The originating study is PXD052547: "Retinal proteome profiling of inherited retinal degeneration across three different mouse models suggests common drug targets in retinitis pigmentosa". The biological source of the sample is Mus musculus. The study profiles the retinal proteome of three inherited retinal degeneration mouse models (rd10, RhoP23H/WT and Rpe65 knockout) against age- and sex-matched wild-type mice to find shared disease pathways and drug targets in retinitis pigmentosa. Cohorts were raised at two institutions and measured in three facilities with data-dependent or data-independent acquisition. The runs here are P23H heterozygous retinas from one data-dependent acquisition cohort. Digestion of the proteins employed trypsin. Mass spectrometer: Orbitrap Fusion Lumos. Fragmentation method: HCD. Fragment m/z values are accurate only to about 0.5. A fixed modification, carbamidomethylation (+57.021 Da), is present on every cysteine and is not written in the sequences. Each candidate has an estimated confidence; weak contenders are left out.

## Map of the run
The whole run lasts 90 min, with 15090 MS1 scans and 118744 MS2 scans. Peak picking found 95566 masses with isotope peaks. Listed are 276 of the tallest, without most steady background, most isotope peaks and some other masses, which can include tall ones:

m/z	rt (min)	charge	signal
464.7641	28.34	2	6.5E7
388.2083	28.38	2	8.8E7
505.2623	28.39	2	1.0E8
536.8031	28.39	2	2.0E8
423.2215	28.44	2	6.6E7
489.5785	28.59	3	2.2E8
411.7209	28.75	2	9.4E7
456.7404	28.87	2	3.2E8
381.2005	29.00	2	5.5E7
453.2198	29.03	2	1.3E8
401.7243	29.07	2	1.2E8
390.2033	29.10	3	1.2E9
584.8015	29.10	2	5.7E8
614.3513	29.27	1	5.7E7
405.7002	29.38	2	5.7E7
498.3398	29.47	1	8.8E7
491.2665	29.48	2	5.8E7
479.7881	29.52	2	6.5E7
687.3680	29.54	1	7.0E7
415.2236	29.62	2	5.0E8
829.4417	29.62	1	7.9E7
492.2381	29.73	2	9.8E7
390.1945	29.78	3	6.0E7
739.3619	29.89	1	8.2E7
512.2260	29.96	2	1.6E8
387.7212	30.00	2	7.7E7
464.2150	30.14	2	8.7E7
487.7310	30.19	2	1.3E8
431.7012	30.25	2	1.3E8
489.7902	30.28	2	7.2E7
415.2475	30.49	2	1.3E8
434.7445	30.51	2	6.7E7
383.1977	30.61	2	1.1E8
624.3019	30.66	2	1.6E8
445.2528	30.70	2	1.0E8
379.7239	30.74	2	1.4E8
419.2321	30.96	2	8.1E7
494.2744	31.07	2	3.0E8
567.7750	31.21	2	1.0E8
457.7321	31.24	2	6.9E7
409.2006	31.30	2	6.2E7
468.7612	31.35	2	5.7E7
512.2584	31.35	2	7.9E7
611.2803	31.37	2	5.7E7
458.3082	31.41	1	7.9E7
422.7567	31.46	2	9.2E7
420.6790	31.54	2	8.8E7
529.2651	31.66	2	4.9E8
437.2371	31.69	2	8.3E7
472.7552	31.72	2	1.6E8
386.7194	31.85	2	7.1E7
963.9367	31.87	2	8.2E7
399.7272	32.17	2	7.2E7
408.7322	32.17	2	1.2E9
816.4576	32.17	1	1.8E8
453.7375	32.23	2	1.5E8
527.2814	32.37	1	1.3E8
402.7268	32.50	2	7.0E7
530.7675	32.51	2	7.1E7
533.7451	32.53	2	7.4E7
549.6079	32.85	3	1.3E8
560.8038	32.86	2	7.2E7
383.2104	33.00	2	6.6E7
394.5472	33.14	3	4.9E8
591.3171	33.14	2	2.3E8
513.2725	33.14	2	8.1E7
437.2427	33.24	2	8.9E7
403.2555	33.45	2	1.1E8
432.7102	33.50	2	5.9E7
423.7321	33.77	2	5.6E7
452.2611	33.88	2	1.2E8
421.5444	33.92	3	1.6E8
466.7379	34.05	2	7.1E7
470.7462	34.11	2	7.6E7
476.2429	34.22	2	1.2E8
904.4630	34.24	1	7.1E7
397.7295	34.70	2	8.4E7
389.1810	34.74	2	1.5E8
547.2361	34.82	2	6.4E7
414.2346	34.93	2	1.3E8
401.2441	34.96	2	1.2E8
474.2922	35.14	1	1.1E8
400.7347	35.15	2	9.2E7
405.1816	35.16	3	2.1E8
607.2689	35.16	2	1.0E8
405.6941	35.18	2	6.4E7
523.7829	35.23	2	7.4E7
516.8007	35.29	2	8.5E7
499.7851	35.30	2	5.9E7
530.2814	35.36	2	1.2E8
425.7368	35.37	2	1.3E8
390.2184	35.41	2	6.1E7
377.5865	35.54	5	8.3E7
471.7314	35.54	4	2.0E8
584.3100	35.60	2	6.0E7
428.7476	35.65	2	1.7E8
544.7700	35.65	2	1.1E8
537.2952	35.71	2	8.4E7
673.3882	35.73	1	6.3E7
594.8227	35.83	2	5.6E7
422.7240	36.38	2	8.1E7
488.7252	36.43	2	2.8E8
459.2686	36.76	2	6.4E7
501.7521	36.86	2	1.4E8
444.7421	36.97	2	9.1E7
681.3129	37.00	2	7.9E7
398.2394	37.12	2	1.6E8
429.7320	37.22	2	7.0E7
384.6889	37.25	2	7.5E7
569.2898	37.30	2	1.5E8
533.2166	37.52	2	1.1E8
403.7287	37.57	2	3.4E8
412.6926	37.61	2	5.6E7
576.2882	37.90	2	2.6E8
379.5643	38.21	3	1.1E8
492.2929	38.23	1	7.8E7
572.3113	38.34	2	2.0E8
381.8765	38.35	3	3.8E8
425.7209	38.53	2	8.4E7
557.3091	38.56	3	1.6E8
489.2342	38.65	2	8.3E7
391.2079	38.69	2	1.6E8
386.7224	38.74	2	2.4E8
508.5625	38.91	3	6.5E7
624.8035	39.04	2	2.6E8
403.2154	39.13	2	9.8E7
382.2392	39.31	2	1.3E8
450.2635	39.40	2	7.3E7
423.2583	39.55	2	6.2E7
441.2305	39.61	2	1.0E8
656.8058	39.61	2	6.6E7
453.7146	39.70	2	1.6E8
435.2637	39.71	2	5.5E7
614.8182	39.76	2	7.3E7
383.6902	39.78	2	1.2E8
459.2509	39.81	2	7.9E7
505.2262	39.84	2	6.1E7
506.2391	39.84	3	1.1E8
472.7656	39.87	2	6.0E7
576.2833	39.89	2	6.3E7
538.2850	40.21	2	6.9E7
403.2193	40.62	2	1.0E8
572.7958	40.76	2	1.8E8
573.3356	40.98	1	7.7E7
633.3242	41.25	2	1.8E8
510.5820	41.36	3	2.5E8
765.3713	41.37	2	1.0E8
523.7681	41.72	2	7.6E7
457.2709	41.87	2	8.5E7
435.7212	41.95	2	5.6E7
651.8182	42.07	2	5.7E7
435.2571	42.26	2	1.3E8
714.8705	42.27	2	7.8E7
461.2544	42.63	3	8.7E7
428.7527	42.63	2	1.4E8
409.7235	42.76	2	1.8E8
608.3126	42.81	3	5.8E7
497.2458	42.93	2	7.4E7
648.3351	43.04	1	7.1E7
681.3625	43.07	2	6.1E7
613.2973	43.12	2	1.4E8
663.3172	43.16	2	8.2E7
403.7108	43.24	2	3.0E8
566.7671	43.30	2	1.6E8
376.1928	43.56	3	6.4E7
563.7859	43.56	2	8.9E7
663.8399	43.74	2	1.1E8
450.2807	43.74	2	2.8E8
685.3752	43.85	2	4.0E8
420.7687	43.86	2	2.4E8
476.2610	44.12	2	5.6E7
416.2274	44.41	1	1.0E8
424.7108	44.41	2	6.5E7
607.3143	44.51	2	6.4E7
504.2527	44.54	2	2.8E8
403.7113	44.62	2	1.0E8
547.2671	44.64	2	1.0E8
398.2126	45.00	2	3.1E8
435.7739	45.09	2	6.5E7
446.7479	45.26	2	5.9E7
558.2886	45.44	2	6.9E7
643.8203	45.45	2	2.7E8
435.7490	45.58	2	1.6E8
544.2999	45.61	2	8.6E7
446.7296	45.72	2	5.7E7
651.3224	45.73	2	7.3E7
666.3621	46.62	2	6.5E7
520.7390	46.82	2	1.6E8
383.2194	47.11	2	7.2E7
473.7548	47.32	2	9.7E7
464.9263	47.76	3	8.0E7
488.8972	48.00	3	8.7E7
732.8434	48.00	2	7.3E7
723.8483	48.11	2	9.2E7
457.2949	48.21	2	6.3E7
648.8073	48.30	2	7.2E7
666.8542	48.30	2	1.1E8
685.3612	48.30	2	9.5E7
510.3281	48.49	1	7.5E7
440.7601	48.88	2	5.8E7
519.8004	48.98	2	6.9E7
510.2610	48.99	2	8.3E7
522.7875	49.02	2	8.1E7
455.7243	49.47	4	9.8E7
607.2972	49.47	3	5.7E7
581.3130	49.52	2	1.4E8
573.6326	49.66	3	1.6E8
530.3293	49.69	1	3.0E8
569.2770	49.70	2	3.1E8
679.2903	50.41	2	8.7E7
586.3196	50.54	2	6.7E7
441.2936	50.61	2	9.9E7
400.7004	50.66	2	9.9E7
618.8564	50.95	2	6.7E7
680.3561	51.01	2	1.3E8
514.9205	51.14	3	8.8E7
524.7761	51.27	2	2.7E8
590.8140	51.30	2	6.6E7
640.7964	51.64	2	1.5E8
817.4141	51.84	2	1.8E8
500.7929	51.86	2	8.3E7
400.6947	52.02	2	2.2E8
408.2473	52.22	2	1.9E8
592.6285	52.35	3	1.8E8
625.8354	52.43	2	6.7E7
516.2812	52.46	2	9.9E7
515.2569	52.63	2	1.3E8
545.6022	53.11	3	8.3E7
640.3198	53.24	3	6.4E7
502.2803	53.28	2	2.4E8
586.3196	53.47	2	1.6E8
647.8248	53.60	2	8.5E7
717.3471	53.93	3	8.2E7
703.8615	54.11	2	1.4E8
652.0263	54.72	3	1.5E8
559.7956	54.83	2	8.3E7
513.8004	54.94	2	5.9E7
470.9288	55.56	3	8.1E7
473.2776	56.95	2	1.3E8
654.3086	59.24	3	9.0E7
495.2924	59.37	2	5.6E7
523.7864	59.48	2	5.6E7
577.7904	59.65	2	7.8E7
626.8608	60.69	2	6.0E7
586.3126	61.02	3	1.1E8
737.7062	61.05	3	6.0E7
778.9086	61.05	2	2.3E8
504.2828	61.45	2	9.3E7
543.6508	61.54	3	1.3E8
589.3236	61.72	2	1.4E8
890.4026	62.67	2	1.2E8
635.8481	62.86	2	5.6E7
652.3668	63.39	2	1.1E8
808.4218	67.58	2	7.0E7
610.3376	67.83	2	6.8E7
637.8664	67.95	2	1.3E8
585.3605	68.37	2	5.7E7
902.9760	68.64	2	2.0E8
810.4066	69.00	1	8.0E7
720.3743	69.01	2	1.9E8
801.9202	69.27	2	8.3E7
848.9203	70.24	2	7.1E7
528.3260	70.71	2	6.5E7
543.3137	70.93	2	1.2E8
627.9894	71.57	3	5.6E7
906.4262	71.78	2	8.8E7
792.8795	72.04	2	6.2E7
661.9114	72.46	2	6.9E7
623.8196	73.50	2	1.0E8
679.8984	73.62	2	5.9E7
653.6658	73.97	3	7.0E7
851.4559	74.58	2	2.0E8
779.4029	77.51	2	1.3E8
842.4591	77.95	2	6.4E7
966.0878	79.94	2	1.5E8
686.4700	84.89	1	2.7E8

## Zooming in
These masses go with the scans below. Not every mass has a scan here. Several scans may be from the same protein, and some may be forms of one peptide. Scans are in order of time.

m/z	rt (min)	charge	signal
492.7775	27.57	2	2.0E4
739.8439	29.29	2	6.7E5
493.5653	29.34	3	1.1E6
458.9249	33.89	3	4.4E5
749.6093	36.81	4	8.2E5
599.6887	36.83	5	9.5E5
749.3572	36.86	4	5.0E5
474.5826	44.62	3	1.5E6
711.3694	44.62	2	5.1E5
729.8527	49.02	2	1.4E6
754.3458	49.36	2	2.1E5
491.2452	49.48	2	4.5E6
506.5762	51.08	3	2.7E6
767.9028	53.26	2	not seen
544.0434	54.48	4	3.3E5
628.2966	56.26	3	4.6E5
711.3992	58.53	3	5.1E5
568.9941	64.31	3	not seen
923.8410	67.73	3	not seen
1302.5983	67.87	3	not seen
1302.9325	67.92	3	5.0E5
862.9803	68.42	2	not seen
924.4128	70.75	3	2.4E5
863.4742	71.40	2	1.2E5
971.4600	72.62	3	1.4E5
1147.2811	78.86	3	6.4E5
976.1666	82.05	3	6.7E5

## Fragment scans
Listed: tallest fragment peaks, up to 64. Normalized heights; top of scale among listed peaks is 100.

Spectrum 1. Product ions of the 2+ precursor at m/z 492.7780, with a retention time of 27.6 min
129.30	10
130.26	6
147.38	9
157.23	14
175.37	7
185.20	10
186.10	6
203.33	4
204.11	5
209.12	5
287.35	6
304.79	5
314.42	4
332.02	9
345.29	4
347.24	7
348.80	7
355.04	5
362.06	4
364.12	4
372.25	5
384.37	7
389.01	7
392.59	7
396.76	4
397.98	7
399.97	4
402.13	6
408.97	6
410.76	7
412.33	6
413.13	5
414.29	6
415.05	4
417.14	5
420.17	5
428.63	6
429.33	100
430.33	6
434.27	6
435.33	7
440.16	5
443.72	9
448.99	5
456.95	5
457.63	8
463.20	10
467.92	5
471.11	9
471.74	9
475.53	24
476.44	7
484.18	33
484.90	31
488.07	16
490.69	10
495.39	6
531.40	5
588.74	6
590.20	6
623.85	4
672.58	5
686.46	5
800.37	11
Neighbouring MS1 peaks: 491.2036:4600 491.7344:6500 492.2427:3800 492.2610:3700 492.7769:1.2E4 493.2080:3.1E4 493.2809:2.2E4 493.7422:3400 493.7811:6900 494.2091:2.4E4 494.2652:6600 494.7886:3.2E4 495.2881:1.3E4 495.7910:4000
Peak annotations: 147.38: y1; 157.23: a2; 185.20: b2; 372.25: y3; 484.18: parent-H2O^2+; 800.37: y7
Possible peptides:
#1 ALENGKPQK, probability 80%
Protein: Very long chain fatty acid elongase 4 (Elovl4, Q9EQC4), if the peptide is right

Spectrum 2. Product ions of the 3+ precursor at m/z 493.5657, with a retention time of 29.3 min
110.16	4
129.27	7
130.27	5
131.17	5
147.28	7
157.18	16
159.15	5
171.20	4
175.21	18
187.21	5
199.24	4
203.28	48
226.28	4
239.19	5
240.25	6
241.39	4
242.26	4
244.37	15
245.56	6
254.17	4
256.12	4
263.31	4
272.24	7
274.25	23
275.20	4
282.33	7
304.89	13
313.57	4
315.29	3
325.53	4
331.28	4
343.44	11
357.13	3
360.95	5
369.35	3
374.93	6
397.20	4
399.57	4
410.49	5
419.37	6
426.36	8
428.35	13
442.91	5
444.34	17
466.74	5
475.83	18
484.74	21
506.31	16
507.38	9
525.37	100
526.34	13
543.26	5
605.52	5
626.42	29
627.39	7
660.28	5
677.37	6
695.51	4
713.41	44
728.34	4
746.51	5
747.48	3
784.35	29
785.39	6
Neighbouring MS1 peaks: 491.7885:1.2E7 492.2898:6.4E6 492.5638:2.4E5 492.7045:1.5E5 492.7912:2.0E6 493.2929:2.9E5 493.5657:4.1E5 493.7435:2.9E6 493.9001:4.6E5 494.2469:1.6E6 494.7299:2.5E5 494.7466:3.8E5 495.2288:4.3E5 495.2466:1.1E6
Peak annotations: 147.28: y1; 226.28: b2; 357.13: b3; 360.95: y7^2+; 419.37: y4; 428.35: b4; 506.31: y5; 525.37: b5-H2O; 543.26: b5; 605.52: y6
Possible peptides:
#1 KPMADESDVSGSQK, probability 99%
Protein: Short-wave-sensitive opsin 1 (Opn1sw, P51491)

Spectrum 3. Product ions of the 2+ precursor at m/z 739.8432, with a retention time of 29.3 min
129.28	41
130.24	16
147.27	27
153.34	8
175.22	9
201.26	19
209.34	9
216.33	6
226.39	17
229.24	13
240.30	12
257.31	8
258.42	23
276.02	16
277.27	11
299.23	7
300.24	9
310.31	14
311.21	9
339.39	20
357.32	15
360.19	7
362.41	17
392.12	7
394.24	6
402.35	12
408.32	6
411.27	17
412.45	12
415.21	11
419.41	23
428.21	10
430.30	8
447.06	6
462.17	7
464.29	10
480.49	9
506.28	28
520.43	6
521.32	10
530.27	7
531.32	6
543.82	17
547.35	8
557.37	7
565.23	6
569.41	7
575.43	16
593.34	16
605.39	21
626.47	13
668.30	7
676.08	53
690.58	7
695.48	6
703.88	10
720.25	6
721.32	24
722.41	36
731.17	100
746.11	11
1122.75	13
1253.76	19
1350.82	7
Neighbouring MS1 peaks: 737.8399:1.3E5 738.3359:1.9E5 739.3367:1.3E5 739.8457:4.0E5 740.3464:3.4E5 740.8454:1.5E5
The same neutral mass as scan 2, at another charge and at about the same time. The peaks in common include that scan's b2, b3, b4, y1, y4, y5 and y6.
Peak annotations: 129.28: y1-H2O; 147.27: y1; 209.34: b2-NH3; 226.39: b2; 257.31: y2-H2O; 339.39: b3-H2O; 357.32: b3; 362.41: y3; 402.35: y4-NH3; 411.27: b4-NH3; 419.41: y4; 428.21: b4; 506.28: y5; 605.39: y6; 676.08: y13^2+; 731.17: parent-H2O^2+; 1122.75: y11; 1253.76: y12; 1350.82: y13
Possible peptides:
#1 KPMADESDVSGSQK, probability 99%
Protein: Short-wave-sensitive opsin 1 (Opn1sw, P51491)

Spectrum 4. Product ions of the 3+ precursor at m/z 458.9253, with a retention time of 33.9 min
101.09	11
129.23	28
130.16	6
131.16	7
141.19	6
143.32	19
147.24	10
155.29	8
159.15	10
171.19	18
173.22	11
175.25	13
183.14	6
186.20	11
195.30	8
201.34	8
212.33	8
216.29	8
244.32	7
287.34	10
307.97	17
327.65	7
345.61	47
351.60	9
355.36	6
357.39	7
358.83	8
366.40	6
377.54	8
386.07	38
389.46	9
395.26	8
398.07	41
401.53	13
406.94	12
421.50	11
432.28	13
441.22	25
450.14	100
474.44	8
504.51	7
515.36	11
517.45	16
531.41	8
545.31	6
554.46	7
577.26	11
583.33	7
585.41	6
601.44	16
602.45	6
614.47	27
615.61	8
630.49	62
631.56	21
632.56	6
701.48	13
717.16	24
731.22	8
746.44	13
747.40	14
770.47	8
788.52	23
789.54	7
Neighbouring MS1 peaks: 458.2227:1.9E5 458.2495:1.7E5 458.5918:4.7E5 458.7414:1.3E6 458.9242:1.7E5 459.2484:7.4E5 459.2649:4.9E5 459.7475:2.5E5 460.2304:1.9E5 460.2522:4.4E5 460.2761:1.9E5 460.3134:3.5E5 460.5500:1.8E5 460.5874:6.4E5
Peak annotations: 147.24: y1; 173.22: a2 or b4^2+; 183.14: b2-H2O; 351.60: y6^2+; 406.94: b8-H2O^2+ or y7-H2O^2+; 421.50: y12^3+; 701.48: y6
Possible peptides:
#1 LSSGQ[Deamidated]AERVSLVK, probability 65%
#2 LSSGQAERVSLVK as its M+1 isotope, probability 20%
Either deamidation, or the instrument picked a heavier isotope.
Protein: G protein-regulated inducer of neurite outgrowth 1 (Gprin1, Q3UNH4)

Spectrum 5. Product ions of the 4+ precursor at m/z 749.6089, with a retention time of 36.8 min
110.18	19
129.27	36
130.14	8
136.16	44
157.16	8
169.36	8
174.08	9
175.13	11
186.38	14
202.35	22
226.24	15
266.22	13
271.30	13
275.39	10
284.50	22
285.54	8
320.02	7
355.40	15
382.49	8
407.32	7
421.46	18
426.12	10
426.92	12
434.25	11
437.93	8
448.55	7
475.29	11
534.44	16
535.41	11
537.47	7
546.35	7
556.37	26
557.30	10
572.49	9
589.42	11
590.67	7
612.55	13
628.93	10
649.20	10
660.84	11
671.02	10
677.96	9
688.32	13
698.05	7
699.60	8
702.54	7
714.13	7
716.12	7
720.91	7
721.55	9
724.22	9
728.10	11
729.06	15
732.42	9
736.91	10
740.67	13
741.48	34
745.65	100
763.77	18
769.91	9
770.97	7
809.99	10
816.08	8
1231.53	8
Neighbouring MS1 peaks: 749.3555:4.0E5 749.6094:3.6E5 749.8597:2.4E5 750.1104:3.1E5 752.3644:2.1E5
Peak annotations: 110.18: imm. H; 129.27: y1-H2O; 136.16: imm. Y; 202.35: b2; 271.30: b3-H2O; 284.50: y2; 382.49: y6^2+; 421.46: y3; 534.44: y4 or b5-NH3; 546.35: y14^3+; 729.06: b15^2+; 745.65: b7; 763.77: y6
Possible peptides:
#1 NSSYVHGGVDASGKPQEAVYGQNDIHHK as its M+1 isotope, probability 90%
Protein: Ras GTPase-activating protein-binding protein 2 (G3bp2, P97379)

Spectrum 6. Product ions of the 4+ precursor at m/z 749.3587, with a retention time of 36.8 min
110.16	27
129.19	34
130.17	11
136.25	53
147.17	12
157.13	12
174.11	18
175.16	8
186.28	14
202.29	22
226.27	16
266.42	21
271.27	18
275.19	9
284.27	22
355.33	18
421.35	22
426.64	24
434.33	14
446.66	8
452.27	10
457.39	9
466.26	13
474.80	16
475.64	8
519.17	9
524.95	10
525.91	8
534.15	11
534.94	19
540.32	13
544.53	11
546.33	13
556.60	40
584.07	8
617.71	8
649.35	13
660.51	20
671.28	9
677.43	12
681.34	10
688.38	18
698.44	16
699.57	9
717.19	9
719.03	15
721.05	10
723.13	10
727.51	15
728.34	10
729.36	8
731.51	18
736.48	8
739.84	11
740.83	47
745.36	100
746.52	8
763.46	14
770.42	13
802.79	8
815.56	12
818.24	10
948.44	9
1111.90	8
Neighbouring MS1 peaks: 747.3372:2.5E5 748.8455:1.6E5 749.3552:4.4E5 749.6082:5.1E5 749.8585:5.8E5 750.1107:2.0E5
Peak annotations: 110.16: imm. H; 129.19: y1-H2O; 136.25: imm. Y; 147.17: y1; 174.11: a2; 284.27: y2; 421.35: y3; 452.27: b4; 474.80: y8^2+; 544.53: b11^2+; 546.33: y14^3+; 556.60: y9^2+; 649.35: y5; 688.38: b6; 763.46: y6; 948.44: y8
Possible peptides:
#1 NSSYVHGGVDASGKPQEAVYGQNDIHHK, probability 99%
Protein: Ras GTPase-activating protein-binding protein 2 (G3bp2, P97379)

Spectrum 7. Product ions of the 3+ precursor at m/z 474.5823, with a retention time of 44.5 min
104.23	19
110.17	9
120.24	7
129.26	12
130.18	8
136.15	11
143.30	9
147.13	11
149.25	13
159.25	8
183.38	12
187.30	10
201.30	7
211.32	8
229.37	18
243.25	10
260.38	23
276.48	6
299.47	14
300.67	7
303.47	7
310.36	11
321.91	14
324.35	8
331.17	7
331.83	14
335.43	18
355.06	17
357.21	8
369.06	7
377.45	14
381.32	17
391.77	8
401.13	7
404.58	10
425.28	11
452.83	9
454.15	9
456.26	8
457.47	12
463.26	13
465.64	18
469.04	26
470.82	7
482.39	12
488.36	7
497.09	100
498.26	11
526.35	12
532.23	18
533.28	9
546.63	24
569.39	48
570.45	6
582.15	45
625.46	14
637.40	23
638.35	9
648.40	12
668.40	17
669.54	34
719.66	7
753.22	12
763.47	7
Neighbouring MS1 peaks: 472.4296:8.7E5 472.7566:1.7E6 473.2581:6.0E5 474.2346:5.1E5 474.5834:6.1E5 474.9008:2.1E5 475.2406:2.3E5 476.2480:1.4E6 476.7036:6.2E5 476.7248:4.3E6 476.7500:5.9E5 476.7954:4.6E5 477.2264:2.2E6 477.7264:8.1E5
Peak annotations: 104.23: imm. M; 110.17: imm. H; 243.25: b2-NH3; 260.38: b2; 303.47: a3; 331.17: b3; 335.43: y6^2+; 377.45: b7^2+; 391.77: y7^2+; 469.04: parent-H2O^3+; 497.09: y9^2+; 532.23: y5; 546.63: y10^2+; 582.15: y11^2+; 669.54: y6
Possible peptides:
#1 MQAVPLLHGEGNR, probability 90%
Protein: Aryl-hydrocarbon-interacting protein-like 1 (Aipl1, Q924K1)

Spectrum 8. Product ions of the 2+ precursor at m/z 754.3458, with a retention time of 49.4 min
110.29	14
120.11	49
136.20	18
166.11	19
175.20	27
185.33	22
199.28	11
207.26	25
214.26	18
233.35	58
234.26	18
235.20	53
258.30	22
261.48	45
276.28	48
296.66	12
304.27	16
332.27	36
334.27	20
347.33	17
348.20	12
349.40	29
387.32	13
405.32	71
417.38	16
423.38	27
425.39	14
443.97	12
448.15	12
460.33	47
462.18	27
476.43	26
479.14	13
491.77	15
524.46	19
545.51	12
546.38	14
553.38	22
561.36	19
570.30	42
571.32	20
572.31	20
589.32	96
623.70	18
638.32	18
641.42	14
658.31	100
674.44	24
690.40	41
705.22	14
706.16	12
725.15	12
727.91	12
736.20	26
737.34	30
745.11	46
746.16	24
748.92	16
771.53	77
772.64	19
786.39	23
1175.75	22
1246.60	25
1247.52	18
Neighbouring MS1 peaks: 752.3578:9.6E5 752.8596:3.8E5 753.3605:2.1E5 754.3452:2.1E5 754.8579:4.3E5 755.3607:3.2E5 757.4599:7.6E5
Peak annotations: 175.20: y1; 233.35: a2; 304.27: y2; 417.38: y3; 443.97: y7^2+; 462.18: b4; 545.51: y4; 674.44: y5; 737.34: b6; 745.11: parent-H2O^2+; 771.53: y6; 772.64: y6 isotope
Possible peptides:
#1 FLSNCN[Deamidated]PEQLER, probability 75%
#2 FLSN[Deamidated]CNPEQLER, probability 15%
#3 FLSNCNPEQLER as its M+1 isotope, probability 5%
Protein: Small ribosomal subunit protein mS29 (Dap3, Q9ER88)

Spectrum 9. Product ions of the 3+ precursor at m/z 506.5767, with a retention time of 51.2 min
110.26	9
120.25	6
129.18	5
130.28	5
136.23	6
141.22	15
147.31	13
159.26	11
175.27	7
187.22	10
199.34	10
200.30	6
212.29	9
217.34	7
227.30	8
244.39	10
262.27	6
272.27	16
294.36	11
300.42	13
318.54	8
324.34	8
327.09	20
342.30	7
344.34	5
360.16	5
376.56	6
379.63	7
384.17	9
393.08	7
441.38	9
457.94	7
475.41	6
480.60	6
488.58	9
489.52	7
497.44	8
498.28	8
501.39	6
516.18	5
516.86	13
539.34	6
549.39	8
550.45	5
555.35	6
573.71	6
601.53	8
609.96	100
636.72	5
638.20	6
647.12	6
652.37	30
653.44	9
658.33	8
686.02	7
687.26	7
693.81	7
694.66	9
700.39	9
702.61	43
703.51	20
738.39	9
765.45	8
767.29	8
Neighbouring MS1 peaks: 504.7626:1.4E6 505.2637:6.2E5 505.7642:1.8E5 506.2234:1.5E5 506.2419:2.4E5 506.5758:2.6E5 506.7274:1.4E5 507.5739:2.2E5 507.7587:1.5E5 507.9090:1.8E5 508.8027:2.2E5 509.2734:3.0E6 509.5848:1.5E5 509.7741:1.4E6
Peak annotations: 147.31: y1; 227.30: b2-NH3; 244.39: b2; 294.36: y2; 376.56: y6^2+; 638.20: y11^2+
Possible peptides:
#1 QDLPLAEDLDNM[Oxidation]K, probability 90%
Protein: Voltage-dependent P/Q-type calcium channel subunit alpha-1A (Cacna1a, P97445)

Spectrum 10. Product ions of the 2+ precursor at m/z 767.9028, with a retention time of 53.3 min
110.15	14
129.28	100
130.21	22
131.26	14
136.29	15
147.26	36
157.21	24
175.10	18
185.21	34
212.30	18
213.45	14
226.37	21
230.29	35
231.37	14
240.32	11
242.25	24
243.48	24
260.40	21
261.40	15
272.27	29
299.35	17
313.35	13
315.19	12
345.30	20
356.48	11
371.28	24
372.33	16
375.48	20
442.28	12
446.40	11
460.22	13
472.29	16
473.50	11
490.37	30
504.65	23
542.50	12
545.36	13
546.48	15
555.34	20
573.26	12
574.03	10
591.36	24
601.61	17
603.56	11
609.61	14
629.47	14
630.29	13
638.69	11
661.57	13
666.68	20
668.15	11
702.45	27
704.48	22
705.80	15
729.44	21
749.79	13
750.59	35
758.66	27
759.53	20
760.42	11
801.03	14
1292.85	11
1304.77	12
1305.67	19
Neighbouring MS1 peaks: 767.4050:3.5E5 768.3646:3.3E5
Peak annotations: 129.28: y1-H2O; 147.26: y1; 212.30: b2-H2O; 230.29: b2; 242.25: y2-H2O; 260.40: y2; 345.30: b3; 442.28: b4-H2O; 460.22: b4; 490.37: y4; 545.36: a5; 555.34: b5-H2O; 591.36: y5; 702.45: b6; 704.48: y6; 758.66: parent-H2O^2+; 1304.77: y11
Possible peptides:
#1 TKDDLEQLTTEIK as its M+1 isotope, probability 85%
Protein: Syntaxin-3 (Stx3, Q64704)

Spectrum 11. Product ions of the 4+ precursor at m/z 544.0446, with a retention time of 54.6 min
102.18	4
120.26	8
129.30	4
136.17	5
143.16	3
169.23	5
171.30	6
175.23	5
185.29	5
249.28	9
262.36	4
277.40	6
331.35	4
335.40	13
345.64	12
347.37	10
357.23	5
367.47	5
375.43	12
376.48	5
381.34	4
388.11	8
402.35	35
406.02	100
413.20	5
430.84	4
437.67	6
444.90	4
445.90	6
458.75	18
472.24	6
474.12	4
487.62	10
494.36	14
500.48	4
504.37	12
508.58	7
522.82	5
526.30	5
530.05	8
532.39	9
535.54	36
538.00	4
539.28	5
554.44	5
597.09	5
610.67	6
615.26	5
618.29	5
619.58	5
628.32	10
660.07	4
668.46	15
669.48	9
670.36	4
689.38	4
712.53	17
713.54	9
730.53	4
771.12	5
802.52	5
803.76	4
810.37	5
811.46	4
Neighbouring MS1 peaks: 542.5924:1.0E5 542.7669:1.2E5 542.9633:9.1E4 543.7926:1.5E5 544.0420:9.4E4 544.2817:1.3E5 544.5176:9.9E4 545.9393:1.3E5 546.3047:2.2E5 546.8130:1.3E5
Peak annotations: 175.23: y1; 345.64: y7^2+; 402.35: y8^2+; 494.36: b10^2+; 628.32: b7; 689.38: y7
Possible peptides:
#1 IQNAGGSVM[Oxidation]IQRVNGSLAVSR, probability 90%
Protein: Protein phosphatase 1A (Ppm1a, P49443) (or a close relative)

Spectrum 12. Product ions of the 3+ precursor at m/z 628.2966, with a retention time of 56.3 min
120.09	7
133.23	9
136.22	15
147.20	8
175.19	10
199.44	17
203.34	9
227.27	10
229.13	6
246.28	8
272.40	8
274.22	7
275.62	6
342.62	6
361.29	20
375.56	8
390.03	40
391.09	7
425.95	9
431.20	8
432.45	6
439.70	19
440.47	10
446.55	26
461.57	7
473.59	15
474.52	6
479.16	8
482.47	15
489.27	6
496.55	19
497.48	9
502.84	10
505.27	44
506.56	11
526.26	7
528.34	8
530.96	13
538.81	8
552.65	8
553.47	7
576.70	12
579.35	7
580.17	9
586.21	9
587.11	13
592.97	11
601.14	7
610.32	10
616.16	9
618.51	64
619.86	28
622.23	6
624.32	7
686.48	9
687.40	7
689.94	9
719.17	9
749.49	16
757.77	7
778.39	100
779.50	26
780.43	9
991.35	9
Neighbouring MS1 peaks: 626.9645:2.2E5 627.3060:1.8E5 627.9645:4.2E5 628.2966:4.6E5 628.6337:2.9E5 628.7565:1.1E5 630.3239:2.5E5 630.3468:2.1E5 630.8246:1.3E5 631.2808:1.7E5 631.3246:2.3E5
Peak annotations: 136.22: imm. Y; 175.19: y1; 375.56: b6^2+; 390.03: y3 or y6^2+; 439.70: b7^2+; 446.55: y7^2+; 496.55: b8^2+; 502.84: y8^2+; 505.27: y4; 586.21: b5; 618.51: y5; 622.23: parent-H2O^3+; 749.49: b6; 778.39: y6; 779.50: y6 isotope; 991.35: b8
Possible peptides:
#1 ADRDQYELLCLDNTR as its M+1 isotope, probability 90%
Protein: Serotransferrin (Tf, Q921I1)

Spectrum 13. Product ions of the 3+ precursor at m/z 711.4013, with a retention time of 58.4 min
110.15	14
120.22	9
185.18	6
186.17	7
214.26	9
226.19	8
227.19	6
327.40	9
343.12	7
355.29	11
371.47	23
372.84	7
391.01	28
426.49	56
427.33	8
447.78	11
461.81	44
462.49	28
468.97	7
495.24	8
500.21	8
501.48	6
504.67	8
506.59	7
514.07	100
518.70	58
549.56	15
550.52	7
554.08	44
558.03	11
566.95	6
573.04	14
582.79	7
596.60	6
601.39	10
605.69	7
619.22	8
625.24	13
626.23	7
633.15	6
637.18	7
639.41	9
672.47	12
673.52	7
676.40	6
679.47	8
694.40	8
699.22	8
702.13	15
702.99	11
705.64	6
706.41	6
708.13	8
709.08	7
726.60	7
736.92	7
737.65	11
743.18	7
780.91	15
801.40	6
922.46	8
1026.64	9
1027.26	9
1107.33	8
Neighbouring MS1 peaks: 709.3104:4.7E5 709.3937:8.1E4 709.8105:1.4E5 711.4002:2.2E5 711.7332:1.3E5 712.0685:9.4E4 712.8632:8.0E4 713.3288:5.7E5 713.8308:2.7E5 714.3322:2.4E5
Peak annotations: 186.17: y3^2+; 355.29: b7^2+; 371.47: y3; 391.01: b8^2+; 426.49: b9^2+; 461.81: b10^2+; 514.07: y9^2+; 518.70: b11^2+; 549.56: y10^2+; 554.08: b12^2+; 596.60: b6; 601.39: y5; 672.47: y6; 673.52: y6 isotope; 705.64: parent-H2O^3+; 801.40: y7; 1026.64: y9
Possible peptides:
#1 VRPGSVLAAALAPQEATEPVR, probability 99%
Protein: G protein-regulated inducer of neurite outgrowth 1 (Gprin1, Q3UNH4)

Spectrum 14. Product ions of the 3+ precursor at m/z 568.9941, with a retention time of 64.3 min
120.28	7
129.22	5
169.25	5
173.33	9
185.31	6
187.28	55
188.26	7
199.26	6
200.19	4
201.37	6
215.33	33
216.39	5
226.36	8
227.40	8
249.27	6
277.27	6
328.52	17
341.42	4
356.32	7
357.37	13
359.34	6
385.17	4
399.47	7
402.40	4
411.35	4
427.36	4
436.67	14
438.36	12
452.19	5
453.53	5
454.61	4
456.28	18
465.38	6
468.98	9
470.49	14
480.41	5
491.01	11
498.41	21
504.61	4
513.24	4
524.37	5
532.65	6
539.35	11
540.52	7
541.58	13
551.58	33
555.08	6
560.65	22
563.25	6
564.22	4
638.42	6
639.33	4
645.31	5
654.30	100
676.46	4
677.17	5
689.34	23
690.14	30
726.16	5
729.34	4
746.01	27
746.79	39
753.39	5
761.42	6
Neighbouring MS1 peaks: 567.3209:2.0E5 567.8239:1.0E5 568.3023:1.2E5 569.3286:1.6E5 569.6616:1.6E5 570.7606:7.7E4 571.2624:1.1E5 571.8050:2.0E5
Peak annotations: 187.28: a2; 215.33: b2; 328.52: b3; 399.47: b4; 402.40: y3; 436.67: y11^3+; 468.98: b9-H2O^2+; 539.35: y4; 638.42: y5; 654.30: y11^2+; 689.34: y12^2+; 746.01: y13^2+
Possible peptides:
#1 TLIAPEELSLVHNLR, probability 99%
Protein: Small ribosomal subunit protein mS29 (Dap3, Q9ER88)

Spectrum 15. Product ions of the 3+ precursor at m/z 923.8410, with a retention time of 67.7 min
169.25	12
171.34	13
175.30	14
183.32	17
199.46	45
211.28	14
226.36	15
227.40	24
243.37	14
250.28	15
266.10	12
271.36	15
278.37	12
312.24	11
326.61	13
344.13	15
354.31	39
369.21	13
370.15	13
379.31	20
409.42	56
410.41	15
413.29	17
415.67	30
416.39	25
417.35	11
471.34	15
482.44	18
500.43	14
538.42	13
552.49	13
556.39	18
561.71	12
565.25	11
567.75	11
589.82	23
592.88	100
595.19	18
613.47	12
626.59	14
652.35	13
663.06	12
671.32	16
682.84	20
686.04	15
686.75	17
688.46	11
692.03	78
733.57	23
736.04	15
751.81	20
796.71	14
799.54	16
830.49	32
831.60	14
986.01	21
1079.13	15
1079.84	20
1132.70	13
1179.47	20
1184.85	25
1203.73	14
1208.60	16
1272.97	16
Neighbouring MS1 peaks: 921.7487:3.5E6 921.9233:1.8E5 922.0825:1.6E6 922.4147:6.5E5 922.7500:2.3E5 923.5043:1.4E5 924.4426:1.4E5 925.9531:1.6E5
Peak annotations: 175.30: y1; 199.46: a2; 227.40: b2; 312.24: y2; 409.42: y3; 410.41: y3 isotope; 413.29: b4; 482.44: b5-H2O; 500.43: b5; 592.88: y11^2+; 613.47: b6; 692.03: y13^2+; 733.57: y7; 799.54: b8; 830.49: y8; 831.60: y8 isotope; 1079.13: y21^2+; 1179.47: y23^2+; 1184.85: y11
Possible peptides:
#1 LLEGSLGEPAPLPLPTPQQ[Deamidated]PPAGVPHR, probability 55%
#2 LLEGSLGEPAPLPLPTPQ[Deamidated]QPPAGVPHR, probability 45%
The doubt is over which residue is modified.
Protein: Protein bassoon (Bsn, O88737)

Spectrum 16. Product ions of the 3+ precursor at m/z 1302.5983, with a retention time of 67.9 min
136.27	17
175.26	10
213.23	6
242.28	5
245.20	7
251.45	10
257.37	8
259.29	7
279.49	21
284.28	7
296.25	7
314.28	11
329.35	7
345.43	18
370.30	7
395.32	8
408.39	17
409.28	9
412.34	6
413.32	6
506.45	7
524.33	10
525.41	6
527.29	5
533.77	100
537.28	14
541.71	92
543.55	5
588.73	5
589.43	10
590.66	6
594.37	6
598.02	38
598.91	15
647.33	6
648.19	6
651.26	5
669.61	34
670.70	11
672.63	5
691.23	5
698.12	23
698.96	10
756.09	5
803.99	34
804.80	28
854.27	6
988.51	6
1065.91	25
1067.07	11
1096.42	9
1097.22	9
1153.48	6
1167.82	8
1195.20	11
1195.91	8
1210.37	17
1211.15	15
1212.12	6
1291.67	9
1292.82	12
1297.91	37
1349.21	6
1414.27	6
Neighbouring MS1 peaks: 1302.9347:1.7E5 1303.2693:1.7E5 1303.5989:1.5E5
Peak annotations: 136.27: imm. Y; 175.26: y1; 251.45: a2; 279.49: b2; 345.43: y3; 408.39: b3; 533.77: y10^2+; 537.28: b4; 541.71: y5; 594.37: b5; 598.02: y11^2+; 651.26: b6; 669.61: y6; 670.70: y6 isotope; 698.12: y13^2+; 803.99: y15^2+; 1065.91: y10; 1067.07: y10 isotope; 1096.42: y20^2+; 1210.37: y22^2+ or y33^3+; 1291.67: y23^2+
Possible peptides:
#1 YDEEGGGEEDQDYDLSQLQQPDTVEPDAIKPVGIR, probability 99%
Protein: Cadherin-2 (Cdh2, P15116)

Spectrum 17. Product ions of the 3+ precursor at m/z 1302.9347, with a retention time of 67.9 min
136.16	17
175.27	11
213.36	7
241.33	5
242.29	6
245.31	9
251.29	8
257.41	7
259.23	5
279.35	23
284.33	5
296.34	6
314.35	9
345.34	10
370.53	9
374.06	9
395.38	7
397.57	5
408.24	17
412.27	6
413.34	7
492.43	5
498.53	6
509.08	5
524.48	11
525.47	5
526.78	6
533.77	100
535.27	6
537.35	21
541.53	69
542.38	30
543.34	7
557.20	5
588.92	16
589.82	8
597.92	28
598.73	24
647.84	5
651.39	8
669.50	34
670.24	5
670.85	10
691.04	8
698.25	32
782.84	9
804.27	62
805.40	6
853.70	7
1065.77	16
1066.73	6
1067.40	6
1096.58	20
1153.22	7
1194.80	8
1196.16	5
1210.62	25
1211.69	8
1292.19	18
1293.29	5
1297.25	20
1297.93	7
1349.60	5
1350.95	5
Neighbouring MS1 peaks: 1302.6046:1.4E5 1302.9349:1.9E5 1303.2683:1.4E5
Peak annotations: 136.16: imm. Y; 175.27: y1; 251.29: a2; 279.35: b2; 345.34: y3; 408.24: b3; 524.48: y5-NH3; 525.47: y5-NH3 isotope; 533.77: y10^2+; 537.35: b4; 541.53: y5; 542.38: y5 isotope; 597.92: y11^2+; 651.39: b6; 669.50: y6; 698.25: y13^2+; 782.84: y7; 804.27: y15^2+; 853.70: y8; 1065.77: y10; 1066.73: y10 isotope; 1096.58: y20^2+; 1153.22: y21^2+; 1194.80: y11; 1210.62: y22^2+ or y33^3+; 1292.19: y23^2+; 1297.25: parent-H2O^3+
Possible peptides:
#1 YDEEGGGEEDQDYDLSQLQQ[Deamidated]PDTVEPDAIKPVGIR, probability 30%
#2 YDEEGGGEEDQDYDLSQLQ[Deamidated]QPDTVEPDAIKPVGIR, probability 30%
#3 YDEEGGGEEDQDYDLSQ[Deamidated]LQQPDTVEPDAIKPVGIR, probability 25%
The doubt is over which residue is modified.
Protein: Cadherin-2 (Cdh2, P15116)

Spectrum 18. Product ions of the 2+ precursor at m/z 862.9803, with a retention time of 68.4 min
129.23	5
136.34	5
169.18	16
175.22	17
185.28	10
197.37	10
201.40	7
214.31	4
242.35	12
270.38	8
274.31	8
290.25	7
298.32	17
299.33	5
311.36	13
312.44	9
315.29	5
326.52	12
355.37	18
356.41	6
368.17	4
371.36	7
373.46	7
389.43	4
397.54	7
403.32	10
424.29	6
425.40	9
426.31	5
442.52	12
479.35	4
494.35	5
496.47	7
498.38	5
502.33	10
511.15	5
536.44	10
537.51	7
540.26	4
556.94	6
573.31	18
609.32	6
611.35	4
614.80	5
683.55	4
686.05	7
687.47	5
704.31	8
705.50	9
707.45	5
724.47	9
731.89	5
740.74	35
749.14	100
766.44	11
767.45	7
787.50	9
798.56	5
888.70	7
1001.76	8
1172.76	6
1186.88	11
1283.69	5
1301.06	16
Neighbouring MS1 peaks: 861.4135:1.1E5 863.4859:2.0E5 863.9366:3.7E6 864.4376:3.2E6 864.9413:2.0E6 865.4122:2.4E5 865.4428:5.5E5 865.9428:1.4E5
Peak annotations: 175.22: y1; 201.40: a2; 290.25: y2; 298.32: a3; 326.52: b3; 397.54: a4; 403.32: y3; 425.40: b4; 502.33: y4; 573.31: y5; 707.45: b7-NH3; 724.47: b7; 749.14: y14^2+; 787.50: y7; 888.70: y8; 1001.76: y9; 1186.88: y11; 1301.06: y12
Possible peptides:
#1 IDPVNGQITTIAVLDR, probability 99%
Protein: Cadherin-2 (Cdh2, P15116)

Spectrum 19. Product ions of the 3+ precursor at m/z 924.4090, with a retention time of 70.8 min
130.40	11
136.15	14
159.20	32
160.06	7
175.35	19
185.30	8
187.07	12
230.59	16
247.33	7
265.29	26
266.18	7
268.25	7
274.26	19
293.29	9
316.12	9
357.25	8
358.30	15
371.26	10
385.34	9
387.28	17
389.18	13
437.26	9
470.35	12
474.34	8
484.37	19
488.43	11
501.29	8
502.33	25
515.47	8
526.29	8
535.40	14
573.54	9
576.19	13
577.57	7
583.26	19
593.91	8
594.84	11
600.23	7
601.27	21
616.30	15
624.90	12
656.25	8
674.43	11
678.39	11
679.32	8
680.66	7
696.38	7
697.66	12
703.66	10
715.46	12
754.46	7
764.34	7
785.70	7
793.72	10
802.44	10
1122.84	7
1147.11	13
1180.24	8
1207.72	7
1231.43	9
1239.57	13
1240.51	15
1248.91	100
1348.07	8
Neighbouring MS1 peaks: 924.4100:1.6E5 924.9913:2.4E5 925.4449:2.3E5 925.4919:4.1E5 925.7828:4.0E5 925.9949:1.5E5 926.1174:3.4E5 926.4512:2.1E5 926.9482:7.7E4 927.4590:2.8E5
Peak annotations: 136.15: imm. Y; 159.20: imm. W; 175.35: y1; 265.29: a2; 274.26: y2; 293.29: b2; 387.28: y3; 515.47: y4; 576.19: b4-H2O or y9^2+; 678.39: y5; 697.66: y11^2+; 793.72: y6; 1207.72: y10; 1239.57: y20^2+; 1248.91: b20^2+
Possible peptides:
#1 EYWDYEAHVPSWGNQDDYQLVR as its M+1 isotope, probability 80%
#2 EYWDYEAHVPSWGN[Deamidated]QDDYQLVR, probability 5%
Protein: Casein kinase II subunit alpha' (Csnk2a2, O54833)

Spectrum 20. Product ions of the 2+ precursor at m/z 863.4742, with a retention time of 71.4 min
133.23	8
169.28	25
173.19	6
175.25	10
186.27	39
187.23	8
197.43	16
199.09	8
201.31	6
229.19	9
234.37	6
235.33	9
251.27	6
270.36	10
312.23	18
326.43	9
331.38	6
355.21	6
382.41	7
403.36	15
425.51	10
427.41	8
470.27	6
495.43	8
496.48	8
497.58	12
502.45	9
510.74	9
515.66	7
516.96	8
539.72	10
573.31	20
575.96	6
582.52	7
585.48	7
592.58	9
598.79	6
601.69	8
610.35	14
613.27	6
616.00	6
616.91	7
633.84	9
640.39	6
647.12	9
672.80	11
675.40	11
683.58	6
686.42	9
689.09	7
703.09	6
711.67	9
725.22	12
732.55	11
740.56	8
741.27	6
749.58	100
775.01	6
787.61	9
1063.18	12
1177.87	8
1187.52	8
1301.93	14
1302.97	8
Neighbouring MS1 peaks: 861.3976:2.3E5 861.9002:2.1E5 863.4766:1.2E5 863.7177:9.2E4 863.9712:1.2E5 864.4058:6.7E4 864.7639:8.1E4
Compared with scan 18, this peptide measures about 0.99 Da heavier. Recurring here: that scan's b3, b4, y1, y3, y4, y5, y7 and y14^2+.
Peak annotations: 175.25: y1; 201.31: a2; 229.19: b2; 326.43: b3; 403.36: y3; 425.51: b4; 502.45: y4; 573.31: y5; 686.42: y6; 740.56: y14-H2O^2+; 749.58: y14^2+; 787.61: y7; 1301.93: y12; 1302.97: y12 isotope
Possible peptides:
#1 IDPVN[Deamidated]GQITTIAVLDR, probability 55%
#2 IDPVNGQ[Deamidated]ITTIAVLDR, probability 40%
The doubt is over which residue is modified.
Protein: Cadherin-2 (Cdh2, P15116)

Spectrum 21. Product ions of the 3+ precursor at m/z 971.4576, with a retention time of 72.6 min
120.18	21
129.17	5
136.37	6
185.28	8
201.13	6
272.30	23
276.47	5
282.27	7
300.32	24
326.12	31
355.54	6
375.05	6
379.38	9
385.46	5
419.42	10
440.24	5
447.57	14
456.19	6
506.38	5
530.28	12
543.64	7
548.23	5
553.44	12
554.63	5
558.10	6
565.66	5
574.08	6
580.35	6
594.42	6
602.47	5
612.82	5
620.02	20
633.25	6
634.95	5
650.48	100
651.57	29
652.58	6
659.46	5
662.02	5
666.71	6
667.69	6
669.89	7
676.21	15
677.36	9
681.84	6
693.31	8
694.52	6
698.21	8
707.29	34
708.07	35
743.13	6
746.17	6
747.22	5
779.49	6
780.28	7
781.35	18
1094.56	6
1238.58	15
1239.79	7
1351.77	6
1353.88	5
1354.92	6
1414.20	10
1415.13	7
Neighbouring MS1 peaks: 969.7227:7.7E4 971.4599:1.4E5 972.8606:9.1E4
Peak annotations: 120.18: imm. F; 272.30: y2; 300.32: b3-NH3; 326.12: y6^2+; 385.46: y3; 553.44: y5; 554.63: y5 isotope; 620.02: b11^2+; 650.48: y6; 651.57: y6 isotope; 676.21: b12^2+; 707.29: y13^2+ or b6; 779.49: y7; 781.35: y14^2+; 1238.58: b11; 1351.77: b12
Possible peptides:
#1 KTSFDQDSDVDIFPSDFTSEPPALPR as its M+1 isotope, probability 60%
Protein: DNA topoisomerase 2-beta (Top2b, Q64511), if the peptide is right

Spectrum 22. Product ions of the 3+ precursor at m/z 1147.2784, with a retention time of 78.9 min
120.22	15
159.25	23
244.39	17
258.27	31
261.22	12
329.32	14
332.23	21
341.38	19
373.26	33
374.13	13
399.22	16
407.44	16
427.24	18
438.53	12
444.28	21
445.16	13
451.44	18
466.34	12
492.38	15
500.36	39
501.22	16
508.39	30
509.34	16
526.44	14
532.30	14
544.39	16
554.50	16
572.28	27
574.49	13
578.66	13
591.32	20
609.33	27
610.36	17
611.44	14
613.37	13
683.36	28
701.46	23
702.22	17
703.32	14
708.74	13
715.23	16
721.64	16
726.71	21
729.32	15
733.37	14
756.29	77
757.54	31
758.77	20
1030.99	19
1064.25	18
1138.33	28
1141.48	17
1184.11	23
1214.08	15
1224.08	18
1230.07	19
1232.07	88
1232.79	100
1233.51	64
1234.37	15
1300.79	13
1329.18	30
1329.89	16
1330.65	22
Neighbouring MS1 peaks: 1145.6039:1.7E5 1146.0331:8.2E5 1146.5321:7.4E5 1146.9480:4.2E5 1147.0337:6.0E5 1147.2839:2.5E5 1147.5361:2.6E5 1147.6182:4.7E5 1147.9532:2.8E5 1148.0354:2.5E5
Peak annotations: 120.22: imm. F; 500.36: y4; 501.22: y4 isotope; 508.39: b5; 729.32: y6; 733.37: b8; 756.29: y14^2+; 1064.25: y31^3+; 1141.48: parent-H2O^3+; 1184.11: y22^2+; 1232.79: y23^2+; 1300.79: y12
Possible peptides:
#1 YSVTGPGADQPPTGIFIIN[Deamidated]PISGQLSVTKPLDR, probability 50%
#2 YSVTGPGADQPPTGIFIINPISGQLSVTKPLDR as its M+1 isotope, probability 20%
#3 YSVTGPGADQ[Deamidated]PPTGIFIINPISGQLSVTKPLDR, probability 5%
Protein: Cadherin-2 (Cdh2, P15116), if the peptide is right

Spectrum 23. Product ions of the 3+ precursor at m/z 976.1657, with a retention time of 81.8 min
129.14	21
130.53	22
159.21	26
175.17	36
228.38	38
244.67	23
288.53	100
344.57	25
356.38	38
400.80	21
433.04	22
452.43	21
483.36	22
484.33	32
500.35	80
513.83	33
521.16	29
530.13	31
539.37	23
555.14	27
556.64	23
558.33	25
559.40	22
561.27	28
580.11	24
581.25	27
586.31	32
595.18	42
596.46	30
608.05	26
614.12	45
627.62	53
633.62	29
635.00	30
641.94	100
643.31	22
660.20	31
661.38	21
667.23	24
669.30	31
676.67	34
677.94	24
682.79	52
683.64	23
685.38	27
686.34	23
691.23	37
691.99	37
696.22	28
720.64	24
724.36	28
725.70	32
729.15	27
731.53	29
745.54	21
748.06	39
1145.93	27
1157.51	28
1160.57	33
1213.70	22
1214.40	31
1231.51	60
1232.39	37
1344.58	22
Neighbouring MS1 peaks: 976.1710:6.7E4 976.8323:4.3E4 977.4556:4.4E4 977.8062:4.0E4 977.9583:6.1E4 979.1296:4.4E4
Peak annotations: 175.17: y1; 288.53: y2; 483.36: y4-NH3; 500.35: y4; 513.83: b9^2+; 539.37: b5-H2O; 596.46: y5-H2O; 614.12: y5; 641.94: b11^2+; 685.38: b6; 729.15: y6; 748.06: b13^2+; 1160.57: y10; 1213.70: b22^2+; 1231.51: y11; 1232.39: y11 isotope; 1344.58: y12
Possible peptides:
#1 KPTETQELVQQVLSLATQDSDNPDLR as its M+1 isotope, probability 90%
Protein: AP-1 complex subunit beta-1 (Ap1b1, O35643)

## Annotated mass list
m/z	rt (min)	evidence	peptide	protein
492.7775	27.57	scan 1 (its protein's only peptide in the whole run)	ALENGKPQK (uncertain)	Elovl4, if the peptide is right (rests on one peptide)
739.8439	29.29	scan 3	KPMADESDVSGSQK	Opn1sw
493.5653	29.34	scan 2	KPMADESDVSGSQK	Opn1sw
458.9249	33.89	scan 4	LSSGQ[Deamidated]AERVSLVK (uncertain)	Gprin1
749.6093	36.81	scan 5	NSSYVHGGVDASGKPQEAVYGQNDIHHK as its M+1 isotope	G3bp2
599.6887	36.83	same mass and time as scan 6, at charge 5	NSSYVHGGVDASGKPQEAVYGQNDIHHK	G3bp2
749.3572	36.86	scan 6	NSSYVHGGVDASGKPQEAVYGQNDIHHK	G3bp2
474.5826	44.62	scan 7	MQAVPLLHGEGNR	Aipl1
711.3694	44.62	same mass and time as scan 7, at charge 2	MQAVPLLHGEGNR	Aipl1
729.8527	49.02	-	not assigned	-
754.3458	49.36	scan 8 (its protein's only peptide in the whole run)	FLSNCN[Deamidated]PEQLER (modification uncertain)	Dap3 (rests on one peptide)
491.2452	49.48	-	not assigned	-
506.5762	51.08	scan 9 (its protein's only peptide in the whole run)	QDLPLAEDLDNM[Oxidation]K	Cacna1a (rests on one peptide)
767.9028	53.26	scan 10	TKDDLEQLTTEIK as its M+1 isotope	Stx3
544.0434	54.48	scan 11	IQNAGGSVM[Oxidation]IQRVNGSLAVSR	Ppm1a (or a close relative)
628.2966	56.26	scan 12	ADRDQYELLCLDNTR as its M+1 isotope	Tf
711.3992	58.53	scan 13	VRPGSVLAAALAPQEATEPVR	Gprin1
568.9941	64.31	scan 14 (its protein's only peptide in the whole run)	TLIAPEELSLVHNLR	Dap3 (rests on one peptide)
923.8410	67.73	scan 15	LLEGSLGEPAPLPLPTPQQ[Deamidated]PPAGVPHR (site uncertain)	Bsn
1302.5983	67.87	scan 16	YDEEGGGEEDQDYDLSQLQQPDTVEPDAIKPVGIR	Cdh2
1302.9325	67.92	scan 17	YDEEGGGEEDQDYDLSQLQQ[Deamidated]PDTVEPDAIKPVGIR (site uncertain)	Cdh2
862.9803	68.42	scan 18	IDPVNGQITTIAVLDR	Cdh2
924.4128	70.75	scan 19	EYWDYEAHVPSWGNQDDYQLVR as its M+1 isotope (modification uncertain)	Csnk2a2
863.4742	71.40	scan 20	IDPVN[Deamidated]GQITTIAVLDR (site uncertain)	Cdh2
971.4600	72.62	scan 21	KTSFDQDSDVDIFPSDFTSEPPALPR as its M+1 isotope (uncertain)	Top2b, if the peptide is right
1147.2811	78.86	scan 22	YSVTGPGADQPPTGIFIIN[Deamidated]PISGQLSVTKPLDR (only a guess)	Cdh2, if the peptide is right
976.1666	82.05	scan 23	KPTETQELVQQVLSLATQDSDNPDLR as its M+1 isotope	Ap1b1

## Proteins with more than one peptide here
- Scans 4 and 13: 2 peptides of G protein-regulated inducer of neurite outgrowth 1 (Gprin1, Q3UNH4). These scans cover residues 376-388 and 813-833 of its 932 residues.
- Scans 8 and 14: 2 peptides of Small ribosomal subunit protein mS29 (Dap3, Q9ER88). These scans cover residues 273-287 and 375-386 of its 391 residues.
- Scans 16, 17, 18 and 20: 2 peptides of Cadherin-2 (Cdh2, P15116). These scans cover residues 546-561 and 773-807 of its 906 residues. Scan 22 may belong here too.